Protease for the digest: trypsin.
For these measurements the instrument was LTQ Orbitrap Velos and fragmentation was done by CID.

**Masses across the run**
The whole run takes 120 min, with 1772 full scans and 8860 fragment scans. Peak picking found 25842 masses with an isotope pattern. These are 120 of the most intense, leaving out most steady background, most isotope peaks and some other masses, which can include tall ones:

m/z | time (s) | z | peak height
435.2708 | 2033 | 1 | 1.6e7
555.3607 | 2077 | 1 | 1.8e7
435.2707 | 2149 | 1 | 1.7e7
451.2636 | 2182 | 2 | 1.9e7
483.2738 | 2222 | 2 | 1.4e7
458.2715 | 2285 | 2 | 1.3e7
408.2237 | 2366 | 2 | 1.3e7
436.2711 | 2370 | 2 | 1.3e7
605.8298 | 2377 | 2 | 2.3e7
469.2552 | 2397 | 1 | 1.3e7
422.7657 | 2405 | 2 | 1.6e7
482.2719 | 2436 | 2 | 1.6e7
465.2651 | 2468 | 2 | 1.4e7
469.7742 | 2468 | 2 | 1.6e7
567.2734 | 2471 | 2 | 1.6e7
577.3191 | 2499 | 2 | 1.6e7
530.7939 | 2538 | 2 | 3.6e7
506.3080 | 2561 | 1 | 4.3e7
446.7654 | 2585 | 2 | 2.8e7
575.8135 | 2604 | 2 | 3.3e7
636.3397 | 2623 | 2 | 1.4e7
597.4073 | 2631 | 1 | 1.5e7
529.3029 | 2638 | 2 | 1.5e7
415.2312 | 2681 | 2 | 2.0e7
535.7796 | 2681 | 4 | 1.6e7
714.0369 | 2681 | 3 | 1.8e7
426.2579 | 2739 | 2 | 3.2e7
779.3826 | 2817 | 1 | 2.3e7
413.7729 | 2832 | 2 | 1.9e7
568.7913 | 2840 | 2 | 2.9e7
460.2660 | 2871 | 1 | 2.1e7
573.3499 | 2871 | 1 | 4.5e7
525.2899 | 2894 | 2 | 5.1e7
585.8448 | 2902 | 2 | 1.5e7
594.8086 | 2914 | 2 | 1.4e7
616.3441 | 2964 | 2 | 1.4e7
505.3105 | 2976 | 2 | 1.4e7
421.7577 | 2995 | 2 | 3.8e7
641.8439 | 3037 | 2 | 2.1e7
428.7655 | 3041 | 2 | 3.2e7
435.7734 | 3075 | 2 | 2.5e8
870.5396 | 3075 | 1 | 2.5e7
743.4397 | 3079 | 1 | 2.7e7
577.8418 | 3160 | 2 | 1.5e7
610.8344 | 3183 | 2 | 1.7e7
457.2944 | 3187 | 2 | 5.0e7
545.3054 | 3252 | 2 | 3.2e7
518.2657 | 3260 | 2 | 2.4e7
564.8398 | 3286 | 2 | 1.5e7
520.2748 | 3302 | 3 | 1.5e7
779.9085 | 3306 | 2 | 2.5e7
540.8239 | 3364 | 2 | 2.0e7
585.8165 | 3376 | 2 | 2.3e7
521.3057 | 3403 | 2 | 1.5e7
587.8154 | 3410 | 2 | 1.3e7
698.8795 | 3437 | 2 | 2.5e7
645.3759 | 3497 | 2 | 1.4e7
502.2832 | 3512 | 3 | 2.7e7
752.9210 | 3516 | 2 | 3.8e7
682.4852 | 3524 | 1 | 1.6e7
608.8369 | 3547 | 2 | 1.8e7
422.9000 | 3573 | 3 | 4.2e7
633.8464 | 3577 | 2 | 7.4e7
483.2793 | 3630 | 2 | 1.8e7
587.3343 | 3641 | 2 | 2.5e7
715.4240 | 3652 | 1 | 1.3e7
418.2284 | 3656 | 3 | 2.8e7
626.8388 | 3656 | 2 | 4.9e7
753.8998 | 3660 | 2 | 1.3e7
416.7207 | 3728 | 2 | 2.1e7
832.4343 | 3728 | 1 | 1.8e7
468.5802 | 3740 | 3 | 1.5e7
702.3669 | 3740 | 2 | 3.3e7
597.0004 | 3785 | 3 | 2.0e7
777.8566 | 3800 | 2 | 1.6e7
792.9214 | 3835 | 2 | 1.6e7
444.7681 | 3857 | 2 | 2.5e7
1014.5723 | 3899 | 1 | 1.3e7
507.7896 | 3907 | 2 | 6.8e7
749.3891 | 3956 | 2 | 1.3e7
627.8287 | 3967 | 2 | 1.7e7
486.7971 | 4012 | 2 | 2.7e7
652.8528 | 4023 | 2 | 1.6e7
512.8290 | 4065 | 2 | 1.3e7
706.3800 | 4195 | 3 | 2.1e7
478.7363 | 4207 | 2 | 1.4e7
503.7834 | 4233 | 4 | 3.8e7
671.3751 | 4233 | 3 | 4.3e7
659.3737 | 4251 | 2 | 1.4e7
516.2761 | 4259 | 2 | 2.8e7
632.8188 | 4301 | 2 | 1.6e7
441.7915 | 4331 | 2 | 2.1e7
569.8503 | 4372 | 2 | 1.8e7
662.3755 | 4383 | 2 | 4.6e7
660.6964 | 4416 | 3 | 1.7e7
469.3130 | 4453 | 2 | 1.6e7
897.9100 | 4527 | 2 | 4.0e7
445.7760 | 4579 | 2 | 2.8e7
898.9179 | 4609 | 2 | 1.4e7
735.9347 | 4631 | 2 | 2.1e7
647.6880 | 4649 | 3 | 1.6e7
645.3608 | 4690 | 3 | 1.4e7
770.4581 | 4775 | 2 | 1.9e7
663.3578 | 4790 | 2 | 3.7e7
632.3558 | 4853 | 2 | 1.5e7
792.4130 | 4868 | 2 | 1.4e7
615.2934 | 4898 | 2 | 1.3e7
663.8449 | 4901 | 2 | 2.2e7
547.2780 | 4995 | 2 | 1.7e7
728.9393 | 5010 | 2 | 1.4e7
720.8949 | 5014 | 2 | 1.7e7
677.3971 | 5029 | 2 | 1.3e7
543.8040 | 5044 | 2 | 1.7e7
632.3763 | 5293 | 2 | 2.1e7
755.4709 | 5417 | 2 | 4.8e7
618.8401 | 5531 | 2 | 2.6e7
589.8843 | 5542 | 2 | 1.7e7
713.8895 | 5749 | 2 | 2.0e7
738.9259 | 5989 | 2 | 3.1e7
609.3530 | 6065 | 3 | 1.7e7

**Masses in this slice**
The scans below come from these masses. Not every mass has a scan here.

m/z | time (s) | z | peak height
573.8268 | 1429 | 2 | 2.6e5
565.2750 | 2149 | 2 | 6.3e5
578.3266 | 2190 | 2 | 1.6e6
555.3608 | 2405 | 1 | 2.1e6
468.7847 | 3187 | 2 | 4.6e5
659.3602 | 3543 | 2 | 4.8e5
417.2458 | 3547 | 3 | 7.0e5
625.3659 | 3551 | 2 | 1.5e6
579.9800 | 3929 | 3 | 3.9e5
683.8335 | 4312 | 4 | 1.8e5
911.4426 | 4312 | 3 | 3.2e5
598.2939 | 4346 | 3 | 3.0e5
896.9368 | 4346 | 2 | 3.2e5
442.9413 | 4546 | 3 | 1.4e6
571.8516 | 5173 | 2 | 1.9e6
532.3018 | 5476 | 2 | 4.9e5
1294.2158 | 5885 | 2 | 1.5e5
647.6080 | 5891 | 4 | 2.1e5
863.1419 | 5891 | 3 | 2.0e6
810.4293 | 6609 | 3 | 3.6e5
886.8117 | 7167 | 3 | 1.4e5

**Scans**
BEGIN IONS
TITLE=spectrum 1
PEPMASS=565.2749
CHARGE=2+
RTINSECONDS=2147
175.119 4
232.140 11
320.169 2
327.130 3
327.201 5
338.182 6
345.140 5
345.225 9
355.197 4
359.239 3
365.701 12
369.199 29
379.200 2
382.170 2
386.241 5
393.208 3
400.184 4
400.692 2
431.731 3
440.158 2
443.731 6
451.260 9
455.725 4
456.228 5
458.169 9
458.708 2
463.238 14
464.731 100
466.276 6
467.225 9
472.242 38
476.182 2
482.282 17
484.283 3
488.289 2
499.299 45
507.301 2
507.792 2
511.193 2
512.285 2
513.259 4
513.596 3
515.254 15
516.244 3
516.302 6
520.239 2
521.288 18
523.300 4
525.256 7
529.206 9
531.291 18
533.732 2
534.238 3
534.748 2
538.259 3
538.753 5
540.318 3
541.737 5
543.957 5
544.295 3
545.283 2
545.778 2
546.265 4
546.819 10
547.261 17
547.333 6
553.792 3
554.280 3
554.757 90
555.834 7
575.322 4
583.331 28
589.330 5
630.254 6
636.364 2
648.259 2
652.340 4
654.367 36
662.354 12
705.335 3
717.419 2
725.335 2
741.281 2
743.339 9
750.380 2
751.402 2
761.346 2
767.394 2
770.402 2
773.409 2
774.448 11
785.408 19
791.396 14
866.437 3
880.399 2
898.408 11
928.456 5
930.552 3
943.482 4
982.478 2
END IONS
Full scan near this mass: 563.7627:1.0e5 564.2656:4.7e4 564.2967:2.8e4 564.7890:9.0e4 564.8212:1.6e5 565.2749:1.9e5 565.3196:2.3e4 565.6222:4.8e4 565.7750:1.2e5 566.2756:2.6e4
Fragment annotation: y1 (175.12), y2 (232.14), y3 (369.20), y4 (482.28), y5 (583.33), y6 (654.37), y7 (785.41), y7++ (393.21), y8++ (443.73), y9 (943.48), y9++ (472.24), b4 (345.14), b5 (476.18), b7 (648.26), b8 (761.35), b9 (898.41), y7-H2O (767.39), y9-H2O++ (463.24), b4-H2O (327.13), b5-H2O (458.17), b6-H2O (529.21), b7-H2O (630.25), b8-H2O (743.34), b9-H2O (880.40)
Peptide: GEGTMATIHGR (confidence 0.99)

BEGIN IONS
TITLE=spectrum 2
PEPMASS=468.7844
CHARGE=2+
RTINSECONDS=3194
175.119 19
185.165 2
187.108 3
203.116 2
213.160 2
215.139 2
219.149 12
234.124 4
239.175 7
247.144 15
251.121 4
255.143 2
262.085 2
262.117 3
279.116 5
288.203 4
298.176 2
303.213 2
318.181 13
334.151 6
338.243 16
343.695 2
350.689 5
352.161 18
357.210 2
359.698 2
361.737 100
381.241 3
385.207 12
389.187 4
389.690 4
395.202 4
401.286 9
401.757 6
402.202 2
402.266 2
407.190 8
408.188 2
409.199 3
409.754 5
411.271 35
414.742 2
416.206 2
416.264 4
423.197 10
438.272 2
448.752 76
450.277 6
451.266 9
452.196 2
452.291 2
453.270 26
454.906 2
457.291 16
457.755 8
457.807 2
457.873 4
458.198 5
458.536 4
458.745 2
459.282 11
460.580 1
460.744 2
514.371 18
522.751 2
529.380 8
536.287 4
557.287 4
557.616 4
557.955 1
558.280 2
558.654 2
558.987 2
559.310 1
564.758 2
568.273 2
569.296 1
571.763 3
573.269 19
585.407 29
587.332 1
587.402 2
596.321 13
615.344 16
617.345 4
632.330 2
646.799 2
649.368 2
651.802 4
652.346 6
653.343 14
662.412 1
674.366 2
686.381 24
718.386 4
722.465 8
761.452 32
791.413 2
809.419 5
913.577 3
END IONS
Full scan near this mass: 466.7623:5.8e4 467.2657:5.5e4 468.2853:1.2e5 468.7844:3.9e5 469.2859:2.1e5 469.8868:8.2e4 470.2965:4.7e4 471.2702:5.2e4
Fragment annotation: y1 (175.12), y2 (288.20), y3 (401.29), y4 (514.37), y5 (585.41), y6 (722.47), y6++ (361.74), y7++ (411.27), b3 (352.16), b4 (423.20), b5 (536.29), b6 (649.37), b3-H2O (334.15), a2 (187.11), a4 (395.20)
Peptide: DVHAIIIR (confidence 0.99)

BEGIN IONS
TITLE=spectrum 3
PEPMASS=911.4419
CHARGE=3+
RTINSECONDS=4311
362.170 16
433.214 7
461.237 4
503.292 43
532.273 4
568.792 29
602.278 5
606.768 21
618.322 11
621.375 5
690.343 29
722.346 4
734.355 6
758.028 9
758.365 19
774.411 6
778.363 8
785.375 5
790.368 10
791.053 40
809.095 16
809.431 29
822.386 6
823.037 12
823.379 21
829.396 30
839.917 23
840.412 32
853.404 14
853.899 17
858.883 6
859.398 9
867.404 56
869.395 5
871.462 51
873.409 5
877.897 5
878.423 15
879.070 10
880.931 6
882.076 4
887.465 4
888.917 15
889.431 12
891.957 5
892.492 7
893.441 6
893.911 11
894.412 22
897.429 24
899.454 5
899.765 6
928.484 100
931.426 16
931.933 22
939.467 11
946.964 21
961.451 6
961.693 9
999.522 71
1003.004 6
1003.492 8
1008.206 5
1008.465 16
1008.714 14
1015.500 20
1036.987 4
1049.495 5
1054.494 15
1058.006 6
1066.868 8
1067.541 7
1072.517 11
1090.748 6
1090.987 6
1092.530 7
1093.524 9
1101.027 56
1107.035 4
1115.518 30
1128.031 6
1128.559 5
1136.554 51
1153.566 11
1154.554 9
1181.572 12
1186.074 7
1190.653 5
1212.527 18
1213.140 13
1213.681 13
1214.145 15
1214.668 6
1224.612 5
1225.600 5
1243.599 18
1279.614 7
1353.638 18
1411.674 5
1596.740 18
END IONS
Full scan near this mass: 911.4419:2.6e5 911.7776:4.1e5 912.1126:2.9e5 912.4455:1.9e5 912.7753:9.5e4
Fragment annotation: y5 (503.29), y6 (618.32), y8 (774.41), y9 (871.46), y10 (928.48), y11 (999.52), y12++ (568.79), y14++ (690.34), y17++ (839.92), y18++ (897.43), y19++ (946.96), y20++ (1015.50), y21++ (1072.52), y22++ (1101.03), y23++ (1136.55), y24++ (1186.07), y24+++ (791.05), y25++ (1243.60), y25+++ (829.40), y26+++ (878.42), b3 (362.17), b4 (461.24), b5 (532.27), b9 (939.47), b10 (1054.49), b11 (1153.57), b12 (1224.61), b13 (1353.64), b15 (1596.74), b16++ (867.40), b18++ (931.43), b20++ (1008.47), b21++ (1058.01), b22++ (1115.52), b26++ (1279.61), y18-NH3++ (888.92), y23-NH3++ (1128.03), b8-H2O (822.39), b8-NH3 (823.38), b15-NH3++ (790.37), b16-NH3++ (858.88), b17-H2O++ (893.91), b17-NH3++ (894.41), b21-NH3++ (1049.50), y17++ M+1 (840.41), b18++ M+1 (931.93)
Peptide: VFDVAGNHVDVAEGWHAGPGVDATGVR (confidence 0.99)

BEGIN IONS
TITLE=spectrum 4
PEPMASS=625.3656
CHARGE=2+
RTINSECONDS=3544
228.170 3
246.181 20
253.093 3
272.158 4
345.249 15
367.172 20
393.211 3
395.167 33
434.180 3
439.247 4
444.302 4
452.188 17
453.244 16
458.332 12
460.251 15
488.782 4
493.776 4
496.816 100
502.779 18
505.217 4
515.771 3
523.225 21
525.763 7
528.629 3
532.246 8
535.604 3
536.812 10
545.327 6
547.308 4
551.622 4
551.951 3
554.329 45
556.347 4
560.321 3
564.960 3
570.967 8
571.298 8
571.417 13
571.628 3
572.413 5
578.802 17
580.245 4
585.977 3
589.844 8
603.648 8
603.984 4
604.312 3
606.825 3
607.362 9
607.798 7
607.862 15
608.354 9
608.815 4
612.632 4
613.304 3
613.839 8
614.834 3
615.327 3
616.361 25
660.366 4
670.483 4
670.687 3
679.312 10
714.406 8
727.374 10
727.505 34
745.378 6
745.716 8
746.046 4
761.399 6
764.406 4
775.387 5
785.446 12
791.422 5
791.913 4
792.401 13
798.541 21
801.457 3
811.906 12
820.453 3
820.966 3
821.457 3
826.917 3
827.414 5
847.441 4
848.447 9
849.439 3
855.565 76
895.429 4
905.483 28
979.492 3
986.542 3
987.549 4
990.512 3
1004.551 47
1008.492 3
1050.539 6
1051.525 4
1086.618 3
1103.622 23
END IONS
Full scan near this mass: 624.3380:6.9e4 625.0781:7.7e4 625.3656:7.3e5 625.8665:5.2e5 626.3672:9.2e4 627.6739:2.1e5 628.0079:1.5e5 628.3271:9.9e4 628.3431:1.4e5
Fragment annotation: y2 (246.18), y3 (345.25), y4 (458.33), y5 (571.42), y6 (670.48), y7 (727.51), y8 (798.54), y9 (855.57), y10++ (496.82), y11++ (554.33), y12++ (589.84), b4 (395.17), b5 (452.19), b6 (523.23), b7 (580.25), b8 (679.31), b9 (792.40), b10 (905.48), b10++ (453.24), b11 (1004.55), b11++ (502.78), b12 (1103.62), y2-H2O (228.17), y11-H2O++ (545.33), b5-H2O (434.18), b6-H2O (505.22), b11-H2O (986.54), b11-H2O++ (493.78), a4 (367.17), a9 (764.41), parent-H2O++ (616.36), internal DH (253.09), b11-H2O M+1 (987.55)
Peptide: AADHGAGVLLVVK (confidence 0.99)

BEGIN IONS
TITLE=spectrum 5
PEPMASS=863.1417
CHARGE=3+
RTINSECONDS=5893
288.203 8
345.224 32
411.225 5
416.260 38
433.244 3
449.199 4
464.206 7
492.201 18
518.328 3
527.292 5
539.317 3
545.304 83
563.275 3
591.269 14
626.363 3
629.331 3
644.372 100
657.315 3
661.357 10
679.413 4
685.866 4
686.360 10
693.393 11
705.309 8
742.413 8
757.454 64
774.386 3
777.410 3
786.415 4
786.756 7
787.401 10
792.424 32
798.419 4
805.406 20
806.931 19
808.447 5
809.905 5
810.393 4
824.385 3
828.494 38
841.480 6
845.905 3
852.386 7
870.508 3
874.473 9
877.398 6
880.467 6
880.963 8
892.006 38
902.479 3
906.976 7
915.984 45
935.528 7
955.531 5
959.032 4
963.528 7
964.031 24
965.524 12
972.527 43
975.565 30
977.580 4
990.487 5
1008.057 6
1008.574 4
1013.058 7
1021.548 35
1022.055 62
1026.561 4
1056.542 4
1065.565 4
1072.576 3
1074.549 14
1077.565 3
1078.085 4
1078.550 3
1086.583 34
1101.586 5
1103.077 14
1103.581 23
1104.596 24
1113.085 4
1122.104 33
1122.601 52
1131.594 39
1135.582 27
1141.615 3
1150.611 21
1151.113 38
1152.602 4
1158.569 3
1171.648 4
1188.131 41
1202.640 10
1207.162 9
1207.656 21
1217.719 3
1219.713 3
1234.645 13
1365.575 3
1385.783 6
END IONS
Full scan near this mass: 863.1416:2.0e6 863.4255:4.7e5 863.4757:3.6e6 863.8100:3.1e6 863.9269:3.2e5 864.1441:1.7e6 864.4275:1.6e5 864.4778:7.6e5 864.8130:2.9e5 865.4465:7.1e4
Fragment annotation: y2 (288.20), y3 (345.22), y4 (416.26), y5 (545.30), y6 (644.37), y7 (757.45), y8 (828.49), y9 (975.57), y10 (1104.60), y13 (1385.78), y13++ (693.39), y17++ (892.01), y18++ (935.53), y19++ (964.03), y20++ (1021.55), y21++ (1103.08), y22++ (1131.59), y23++ (1188.13), y23+++ (792.42), b6 (661.36), b8 (805.41), b11 (1074.55), b12 (1202.64), b14++ (685.87), b15++ (742.41), b16++ (806.93), b17++ (880.47), b18++ (915.98), b19++ (972.53), b20++ (1022.06), b21++ (1086.58), b22++ (1122.10), b23++ (1150.61), b24++ (1207.16), y5-H2O (527.29), y6-H2O (626.36), y19-NH3++ (955.53), y22-H2O++ (1122.60), b8-H2O (787.40), b11-H2O (1056.54), b16-NH3++ (798.42), b18-H2O++ (906.98), b19-H2O++ (963.53), b20-H2O++ (1013.06), b21-H2O++ (1077.57), b22-H2O++ (1113.09), b23-H2O++ (1141.62), a8 (777.41), internal PALE (411.23), internal LGYD (449.20), internal PALEFA (629.33), b17++ M+1 (880.96), y21++ M+1 (1103.58), b23++ M+1 (1151.11), b24++ M+1 (1207.66)
Peptide: VILGYDGSPTAKPALEFALVEAGLR (confidence 0.99)

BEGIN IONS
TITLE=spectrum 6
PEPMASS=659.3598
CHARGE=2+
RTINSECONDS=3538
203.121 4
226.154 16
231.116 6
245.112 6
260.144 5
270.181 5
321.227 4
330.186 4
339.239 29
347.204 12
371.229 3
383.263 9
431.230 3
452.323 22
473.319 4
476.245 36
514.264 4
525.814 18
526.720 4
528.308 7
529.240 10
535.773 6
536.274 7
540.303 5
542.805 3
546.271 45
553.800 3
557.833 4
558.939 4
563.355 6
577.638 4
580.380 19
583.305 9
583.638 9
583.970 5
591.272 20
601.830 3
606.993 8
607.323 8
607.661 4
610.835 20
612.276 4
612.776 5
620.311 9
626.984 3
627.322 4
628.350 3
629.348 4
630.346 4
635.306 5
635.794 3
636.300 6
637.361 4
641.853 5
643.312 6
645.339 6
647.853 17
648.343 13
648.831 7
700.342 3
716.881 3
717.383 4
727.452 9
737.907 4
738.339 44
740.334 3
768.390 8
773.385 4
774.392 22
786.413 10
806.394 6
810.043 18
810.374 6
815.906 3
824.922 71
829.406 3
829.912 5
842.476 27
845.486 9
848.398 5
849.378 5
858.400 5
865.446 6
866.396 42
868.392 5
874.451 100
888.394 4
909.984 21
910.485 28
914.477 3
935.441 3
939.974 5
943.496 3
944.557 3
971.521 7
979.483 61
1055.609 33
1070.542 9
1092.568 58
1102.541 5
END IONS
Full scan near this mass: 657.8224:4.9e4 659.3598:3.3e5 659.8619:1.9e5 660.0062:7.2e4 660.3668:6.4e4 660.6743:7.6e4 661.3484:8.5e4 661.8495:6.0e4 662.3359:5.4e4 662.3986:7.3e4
Fragment annotation: y3 (347.20), y4 (476.25), y5 (591.27), y6 (738.34), y7 (866.40), y8 (979.48), y9 (1092.57), y10++ (610.84), b2 (226.15), b3 (339.24), b4 (452.32), b5 (580.38), b6 (727.45), b7 (842.48), b8 (971.52), y7-NH3 (849.38), y10-H2O++ (601.83), b3-H2O (321.23), b5-NH3 (563.36)
Peptide: PKILQFDETAR (confidence 0.99)

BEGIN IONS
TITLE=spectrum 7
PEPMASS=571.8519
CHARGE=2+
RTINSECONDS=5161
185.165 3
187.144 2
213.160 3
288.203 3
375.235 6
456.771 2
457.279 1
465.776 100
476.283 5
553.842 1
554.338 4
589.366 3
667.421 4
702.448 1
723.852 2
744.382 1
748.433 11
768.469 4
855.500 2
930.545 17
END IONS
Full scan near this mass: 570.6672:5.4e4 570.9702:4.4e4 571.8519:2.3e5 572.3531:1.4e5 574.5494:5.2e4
Fragment annotation: y2 (288.20), y3 (375.24), y4 (476.28), y5 (589.37), y6 (702.45), y8 (930.55), y8++ (465.78), b2 (213.16), b5 (554.34), b6 (667.42), b7 (768.47), b8 (855.50), y8-H2O++ (456.77), a2 (185.17)
Peptide: VLPMILTSIR (confidence 0.99)

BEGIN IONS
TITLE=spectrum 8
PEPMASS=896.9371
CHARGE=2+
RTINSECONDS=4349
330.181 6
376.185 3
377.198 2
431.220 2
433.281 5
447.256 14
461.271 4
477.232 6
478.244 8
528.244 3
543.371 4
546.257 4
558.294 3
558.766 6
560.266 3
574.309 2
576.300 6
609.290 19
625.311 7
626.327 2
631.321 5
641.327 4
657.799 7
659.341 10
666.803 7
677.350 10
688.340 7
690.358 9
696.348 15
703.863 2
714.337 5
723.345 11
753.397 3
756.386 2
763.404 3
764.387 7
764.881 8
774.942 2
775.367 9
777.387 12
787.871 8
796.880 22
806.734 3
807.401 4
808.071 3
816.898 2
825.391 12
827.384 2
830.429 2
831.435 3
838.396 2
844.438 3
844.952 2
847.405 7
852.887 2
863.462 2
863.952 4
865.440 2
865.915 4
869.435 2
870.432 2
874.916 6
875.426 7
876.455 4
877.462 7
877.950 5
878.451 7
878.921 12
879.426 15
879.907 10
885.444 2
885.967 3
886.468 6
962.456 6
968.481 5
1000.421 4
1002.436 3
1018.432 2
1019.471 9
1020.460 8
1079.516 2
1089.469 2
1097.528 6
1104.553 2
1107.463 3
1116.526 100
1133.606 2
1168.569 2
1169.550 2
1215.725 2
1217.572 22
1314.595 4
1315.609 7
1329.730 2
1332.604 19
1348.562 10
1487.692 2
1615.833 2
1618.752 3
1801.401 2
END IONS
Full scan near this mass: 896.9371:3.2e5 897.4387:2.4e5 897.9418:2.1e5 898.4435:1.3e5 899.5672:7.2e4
Fragment annotation: y3 (377.20), y4 (478.24), y5 (625.31), y6 (696.35), y7 (825.39), y8 (962.46), y9 (1019.47), y10 (1116.53), y10++ (558.77), y11 (1217.57), y11++ (609.29), y12 (1332.60), y12++ (666.80), y13++ (723.35), y14++ (796.88), y15++ (847.41), b4 (461.27), b5 (576.30), b6 (677.35), b8 (831.44), b9 (968.48), b10 (1097.53), b11 (1168.57), b15 (1618.75), y9-NH3 (1002.44), y12-H2O (1314.60), y12-H2O++ (657.80), y13-H2O++ (714.34), y14-H2O++ (787.87), y15-H2O++ (838.40), b3-H2O (330.18), b5-H2O (558.29), b6-H2O (659.34), b7-H2O (756.39), b10-H2O (1079.52), a4 (433.28), internal FID (376.19), internal TFID (477.23)
Peptide: VTFIDTPGHEAFTAMR (confidence 0.99)

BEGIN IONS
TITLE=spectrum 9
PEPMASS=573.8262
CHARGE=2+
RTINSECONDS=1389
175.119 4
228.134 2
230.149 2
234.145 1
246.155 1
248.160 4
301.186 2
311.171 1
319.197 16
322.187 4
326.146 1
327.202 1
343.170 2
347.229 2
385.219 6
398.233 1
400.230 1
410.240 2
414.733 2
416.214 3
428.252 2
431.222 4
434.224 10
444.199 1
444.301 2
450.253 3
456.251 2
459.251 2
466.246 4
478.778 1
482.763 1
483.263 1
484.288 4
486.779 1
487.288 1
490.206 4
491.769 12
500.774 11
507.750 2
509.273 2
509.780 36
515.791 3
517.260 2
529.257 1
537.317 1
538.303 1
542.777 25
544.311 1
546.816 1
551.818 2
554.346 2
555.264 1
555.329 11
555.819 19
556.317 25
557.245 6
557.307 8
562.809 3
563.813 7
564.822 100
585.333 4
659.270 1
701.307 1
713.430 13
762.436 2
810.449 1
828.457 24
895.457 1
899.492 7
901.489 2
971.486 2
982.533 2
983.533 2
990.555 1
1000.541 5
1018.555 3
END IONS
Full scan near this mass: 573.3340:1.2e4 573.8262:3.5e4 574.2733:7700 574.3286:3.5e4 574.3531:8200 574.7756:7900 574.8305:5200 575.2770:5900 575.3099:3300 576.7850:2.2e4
Fragment annotation: y2 (248.16), y3 (319.20), y4 (434.22), y7 (762.44), y9 (990.56), b3 (385.22), b4 (484.29), b5 (585.33), b6 (713.43), b7 (828.46), b7++ (414.73), b8 (899.49), b8++ (450.25), b9 (1000.54), b9++ (500.77), y2-H2O (230.15), y3-H2O (301.19), y4-H2O (416.21), y5-H2O (544.31), b7-H2O (810.45), b9-H2O (982.53), b9-H2O++ (491.77), parent-H2O++ (564.82), b9-H2O M+1 (983.53)
Peptide: RVEVTKDATK (confidence 0.99)

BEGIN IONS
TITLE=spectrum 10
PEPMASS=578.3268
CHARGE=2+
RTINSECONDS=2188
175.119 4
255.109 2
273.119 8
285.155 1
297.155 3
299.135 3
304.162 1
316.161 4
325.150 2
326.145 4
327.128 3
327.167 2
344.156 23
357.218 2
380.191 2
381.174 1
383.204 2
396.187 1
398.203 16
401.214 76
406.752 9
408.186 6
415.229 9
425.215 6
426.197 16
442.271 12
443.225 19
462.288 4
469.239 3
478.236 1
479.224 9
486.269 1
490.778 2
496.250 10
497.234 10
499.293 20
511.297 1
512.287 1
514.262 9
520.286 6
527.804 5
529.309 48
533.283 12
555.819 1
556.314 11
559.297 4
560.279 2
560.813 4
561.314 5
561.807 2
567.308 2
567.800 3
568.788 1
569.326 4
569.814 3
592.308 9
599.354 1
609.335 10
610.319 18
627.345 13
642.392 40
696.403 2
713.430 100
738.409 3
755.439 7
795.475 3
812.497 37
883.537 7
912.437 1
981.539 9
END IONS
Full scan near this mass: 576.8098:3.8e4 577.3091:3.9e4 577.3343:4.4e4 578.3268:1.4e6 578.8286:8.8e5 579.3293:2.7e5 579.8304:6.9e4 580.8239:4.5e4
Fragment annotation: y1 (175.12), y2 (304.16), y3 (401.21), y4 (529.31), y5 (642.39), y6 (713.43), y6++ (357.22), y7 (812.50), y7++ (406.75), y8 (883.54), y8++ (442.27), y9++ (499.29), y10++ (527.80), b3 (273.12), b4 (344.16), b5 (443.23), b6 (514.26), b7 (627.35), b8 (755.44), b10 (981.54), y3-H2O (383.20), y4-H2O (511.30), y4-NH3 (512.29), y6-NH3 (696.40), y7-NH3 (795.48), y9-NH3++ (490.78), b3-H2O (255.11), b4-H2O (326.15), b4-NH3 (327.13), b5-H2O (425.22), b5-NH3 (426.20), b6-H2O (496.25), b6-NH3 (497.23), b7-H2O (609.34), b7-NH3 (610.32), b8-NH3 (738.41), a4 (316.16), a5 (415.23), a6 (486.27), a7 (599.35), parent-H2O++ (569.33), parent-NH3++ (569.81), internal NAV (285.16)
Peptide: TGNAVALKPER (confidence 0.99)

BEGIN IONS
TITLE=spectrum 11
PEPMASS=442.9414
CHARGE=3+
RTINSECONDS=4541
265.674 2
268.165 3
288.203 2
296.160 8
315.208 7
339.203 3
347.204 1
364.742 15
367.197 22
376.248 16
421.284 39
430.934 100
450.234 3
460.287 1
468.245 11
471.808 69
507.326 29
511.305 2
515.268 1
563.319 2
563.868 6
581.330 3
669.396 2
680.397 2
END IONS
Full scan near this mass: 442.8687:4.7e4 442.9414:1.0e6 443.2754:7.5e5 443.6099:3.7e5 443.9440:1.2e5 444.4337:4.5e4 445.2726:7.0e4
Fragment annotation: y2 (288.20), y4++ (265.67), y5++ (315.21), y6++ (364.74), y7++ (421.28), y8++ (471.81), y9++ (507.33), y10++ (563.87), y10+++ (376.25), b3-H2O (296.16), b4-H2O (367.20), b5-H2O (468.25), b6-H2O (581.33), b7-H2O (680.40), b10-H2O++ (511.31)
Peptide: EALATLVVNKLR (confidence 0.80) or EALATLVVNKIR (confidence 0.20)

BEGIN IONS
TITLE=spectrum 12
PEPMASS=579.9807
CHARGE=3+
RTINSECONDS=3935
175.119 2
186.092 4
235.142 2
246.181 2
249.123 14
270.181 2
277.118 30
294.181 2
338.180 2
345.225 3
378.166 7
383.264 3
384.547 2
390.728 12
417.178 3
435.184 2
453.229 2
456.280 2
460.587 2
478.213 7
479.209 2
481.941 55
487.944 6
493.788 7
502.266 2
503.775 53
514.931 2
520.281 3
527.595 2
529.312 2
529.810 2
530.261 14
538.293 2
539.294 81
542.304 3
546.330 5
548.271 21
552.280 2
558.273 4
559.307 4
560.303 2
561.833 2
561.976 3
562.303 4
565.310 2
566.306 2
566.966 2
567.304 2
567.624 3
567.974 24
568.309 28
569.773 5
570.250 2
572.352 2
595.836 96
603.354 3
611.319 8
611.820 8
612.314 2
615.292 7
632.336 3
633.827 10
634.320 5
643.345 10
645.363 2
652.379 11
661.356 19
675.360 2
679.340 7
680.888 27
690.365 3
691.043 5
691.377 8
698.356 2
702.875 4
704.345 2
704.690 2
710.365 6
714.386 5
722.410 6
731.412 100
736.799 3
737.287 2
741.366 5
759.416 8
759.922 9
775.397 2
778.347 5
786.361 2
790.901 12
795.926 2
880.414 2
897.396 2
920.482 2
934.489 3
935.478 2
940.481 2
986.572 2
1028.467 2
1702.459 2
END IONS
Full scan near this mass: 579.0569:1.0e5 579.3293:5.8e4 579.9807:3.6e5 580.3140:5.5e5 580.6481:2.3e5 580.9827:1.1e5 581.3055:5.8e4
Fragment annotation: y1 (175.12), y3 (345.23), y6 (572.35), y8++ (390.73), y10++ (503.78), y11++ (539.29), y12++ (595.84), y13++ (652.38), y14++ (680.89), y15++ (731.41), y15+++ (487.94), b2 (277.12), b3 (378.17), b4 (435.18), b5 (548.27), b6 (661.36), y15-H2O++ (722.41), b4-H2O (417.18), b5-H2O (530.26), b6-H2O (643.35), b7-H2O (714.39), b9-H2O (940.48), a2 (249.12), a5 (520.28), internal AVV (270.18)
Peptide: FETGLLAPQ(deam)AHGAVVAR (confidence 0.98)

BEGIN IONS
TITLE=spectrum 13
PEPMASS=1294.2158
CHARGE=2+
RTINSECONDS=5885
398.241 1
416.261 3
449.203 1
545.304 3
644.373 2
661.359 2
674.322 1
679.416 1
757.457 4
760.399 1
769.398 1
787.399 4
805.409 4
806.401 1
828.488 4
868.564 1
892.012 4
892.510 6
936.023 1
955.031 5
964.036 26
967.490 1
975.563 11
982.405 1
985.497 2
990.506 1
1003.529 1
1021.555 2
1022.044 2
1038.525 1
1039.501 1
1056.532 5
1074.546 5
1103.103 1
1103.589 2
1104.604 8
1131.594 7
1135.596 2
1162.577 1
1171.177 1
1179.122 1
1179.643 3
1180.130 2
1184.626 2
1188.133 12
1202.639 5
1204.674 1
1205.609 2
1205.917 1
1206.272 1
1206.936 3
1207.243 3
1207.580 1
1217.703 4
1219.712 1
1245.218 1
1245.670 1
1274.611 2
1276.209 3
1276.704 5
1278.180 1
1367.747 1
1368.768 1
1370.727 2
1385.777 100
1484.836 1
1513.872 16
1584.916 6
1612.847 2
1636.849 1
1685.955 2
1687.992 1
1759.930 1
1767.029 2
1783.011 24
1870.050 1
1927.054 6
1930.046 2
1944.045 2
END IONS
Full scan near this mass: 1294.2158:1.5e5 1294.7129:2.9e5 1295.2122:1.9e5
The same neutral mass as scan 5, in a different charge state and at about the same time. Recurring here: scan 5's y9, y10, y13, y17++, y19++, y20++, y22++ and y23++.
Fragment annotation: y4 (416.26), y5 (545.30), y6 (644.37), y7 (757.46), y8 (828.49), y9 (975.56), y10 (1104.60), y11 (1217.70), y13 (1385.78), y14 (1513.87), y15 (1584.92), y16 (1685.96), y17 (1783.01), y17++ (892.01), y18 (1870.05), y19 (1927.05), y19++ (964.04), y20++ (1021.56), y22++ (1131.59), y23++ (1188.13), b6 (661.36), b8 (805.41), b11 (1074.55), b12 (1202.64), b14 (1370.73), b16 (1612.85), b17 (1759.93), b19 (1944.05), y13-NH3 (1368.77), y19-H2O++ (955.03), y23-H2O++ (1179.12), b8-H2O (787.40), b10-H2O (985.50), b11-H2O (1056.53), b12-H2O (1184.63), internal PTAK (398.24), internal LGYD (449.20), y17++ M+1 (892.51)
Peptide: VILGYDGSPTAKPALEFALVEAGLR (confidence 0.90)

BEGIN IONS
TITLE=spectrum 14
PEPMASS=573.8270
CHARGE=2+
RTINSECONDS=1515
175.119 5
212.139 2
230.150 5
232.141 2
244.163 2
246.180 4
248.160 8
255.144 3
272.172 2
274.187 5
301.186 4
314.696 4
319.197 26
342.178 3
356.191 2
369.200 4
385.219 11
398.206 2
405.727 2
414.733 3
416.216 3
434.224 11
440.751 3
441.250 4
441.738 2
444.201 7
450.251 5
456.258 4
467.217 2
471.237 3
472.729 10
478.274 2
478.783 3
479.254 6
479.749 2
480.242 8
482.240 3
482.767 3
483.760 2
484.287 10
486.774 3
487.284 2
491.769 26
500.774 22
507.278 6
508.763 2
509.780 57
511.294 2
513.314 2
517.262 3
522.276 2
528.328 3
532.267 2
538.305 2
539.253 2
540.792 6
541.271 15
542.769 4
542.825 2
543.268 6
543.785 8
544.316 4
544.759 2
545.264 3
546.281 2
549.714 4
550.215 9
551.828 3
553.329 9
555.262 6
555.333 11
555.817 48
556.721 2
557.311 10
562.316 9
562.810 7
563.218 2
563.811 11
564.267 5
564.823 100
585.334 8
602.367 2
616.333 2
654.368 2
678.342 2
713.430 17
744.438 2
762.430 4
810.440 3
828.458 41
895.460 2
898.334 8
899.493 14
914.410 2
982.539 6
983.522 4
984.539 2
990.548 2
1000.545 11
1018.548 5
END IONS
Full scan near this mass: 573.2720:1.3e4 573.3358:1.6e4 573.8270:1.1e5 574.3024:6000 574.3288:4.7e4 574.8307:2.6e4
Same precursor as scan 9, but 2 min later. The peaks in common include scan 9's b8++, b9, b9++, y2, y3, y4, y7 and y9.
Fragment annotation: y2 (248.16), y3 (319.20), y4 (434.22), y5 (562.32), y7 (762.43), y9 (990.55), b3 (385.22), b4 (484.29), b5 (585.33), b6 (713.43), b7 (828.46), b7++ (414.73), b8 (899.49), b8++ (450.25), b9 (1000.55), b9++ (500.77), y2-H2O (230.15), y3-H2O (301.19), y4-H2O (416.22), y9-H2O++ (486.77), b7-H2O (810.44), b7-H2O++ (405.73), b8-H2O++ (441.25), b8-NH3++ (441.74), b9-H2O (982.54), b9-NH3 (983.52), b9-H2O++ (491.77), parent-H2O++ (564.82)
Peptide: RVEVTKDATK (confidence 0.99)

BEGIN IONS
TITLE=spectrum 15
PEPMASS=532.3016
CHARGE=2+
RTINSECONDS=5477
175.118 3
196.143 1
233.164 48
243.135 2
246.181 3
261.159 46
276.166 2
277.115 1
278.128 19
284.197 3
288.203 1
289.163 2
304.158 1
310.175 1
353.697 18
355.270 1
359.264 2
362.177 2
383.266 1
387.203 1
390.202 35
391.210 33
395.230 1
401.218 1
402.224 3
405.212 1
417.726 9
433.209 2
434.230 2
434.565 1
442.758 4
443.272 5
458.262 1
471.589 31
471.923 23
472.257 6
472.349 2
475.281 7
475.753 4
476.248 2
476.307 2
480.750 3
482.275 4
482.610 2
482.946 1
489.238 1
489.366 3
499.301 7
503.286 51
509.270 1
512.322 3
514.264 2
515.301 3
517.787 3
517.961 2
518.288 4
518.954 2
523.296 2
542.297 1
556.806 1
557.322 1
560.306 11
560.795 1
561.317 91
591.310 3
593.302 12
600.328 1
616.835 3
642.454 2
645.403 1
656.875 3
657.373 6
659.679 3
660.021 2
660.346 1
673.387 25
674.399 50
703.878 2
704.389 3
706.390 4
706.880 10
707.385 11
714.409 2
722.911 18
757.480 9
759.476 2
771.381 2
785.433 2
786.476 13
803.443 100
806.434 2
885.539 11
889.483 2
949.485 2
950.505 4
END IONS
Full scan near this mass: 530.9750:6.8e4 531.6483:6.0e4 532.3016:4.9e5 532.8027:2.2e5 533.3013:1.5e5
Fragment annotation: y1 (175.12), y2 (278.13), y3 (391.21), y5 (561.32), y6 (674.40), y7 (803.44), y7++ (402.22), y8 (950.51), y8++ (475.75), b2 (261.16), b3 (390.20), b4 (503.29), b5 (560.31), b6 (673.39), b7 (786.48), b8 (889.48), y6-NH3 (657.37), y7-H2O (785.43), b5-H2O (542.30), a2 (233.16), parent-H2O++ (523.30), internal EL (243.14), internal FE (277.12), internal LGL (284.20), internal GLIC (387.20)
Peptide: LFELGLICR (confidence 0.99)

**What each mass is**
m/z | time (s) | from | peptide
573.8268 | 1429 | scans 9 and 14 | RVEVTKDATK
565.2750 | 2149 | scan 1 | GEGTMATIHGR
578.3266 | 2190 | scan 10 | TGNAVALKPER
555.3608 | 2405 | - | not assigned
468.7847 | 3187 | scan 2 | DVHAIIIR
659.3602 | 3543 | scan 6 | PKILQFDETAR
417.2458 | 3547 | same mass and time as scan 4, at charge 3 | AADHGAGVLLVVK
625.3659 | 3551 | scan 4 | AADHGAGVLLVVK
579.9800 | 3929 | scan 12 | FETGLLAPQ(deam)AHGAVVAR
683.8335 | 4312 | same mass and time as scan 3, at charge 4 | VFDVAGNHVDVAEGWHAGPGVDATGVR
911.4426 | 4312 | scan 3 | VFDVAGNHVDVAEGWHAGPGVDATGVR
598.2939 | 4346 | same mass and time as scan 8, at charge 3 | VTFIDTPGHEAFTAMR
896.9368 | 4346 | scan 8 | VTFIDTPGHEAFTAMR
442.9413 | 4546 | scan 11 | EALATLVVNKLR (I or L uncertain)
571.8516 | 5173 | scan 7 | VLPMILTSIR
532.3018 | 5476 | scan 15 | LFELGLICR
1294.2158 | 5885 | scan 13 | VILGYDGSPTAKPALEFALVEAGLR
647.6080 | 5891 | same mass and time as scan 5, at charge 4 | VILGYDGSPTAKPALEFALVEAGLR
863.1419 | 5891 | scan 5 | VILGYDGSPTAKPALEFALVEAGLR
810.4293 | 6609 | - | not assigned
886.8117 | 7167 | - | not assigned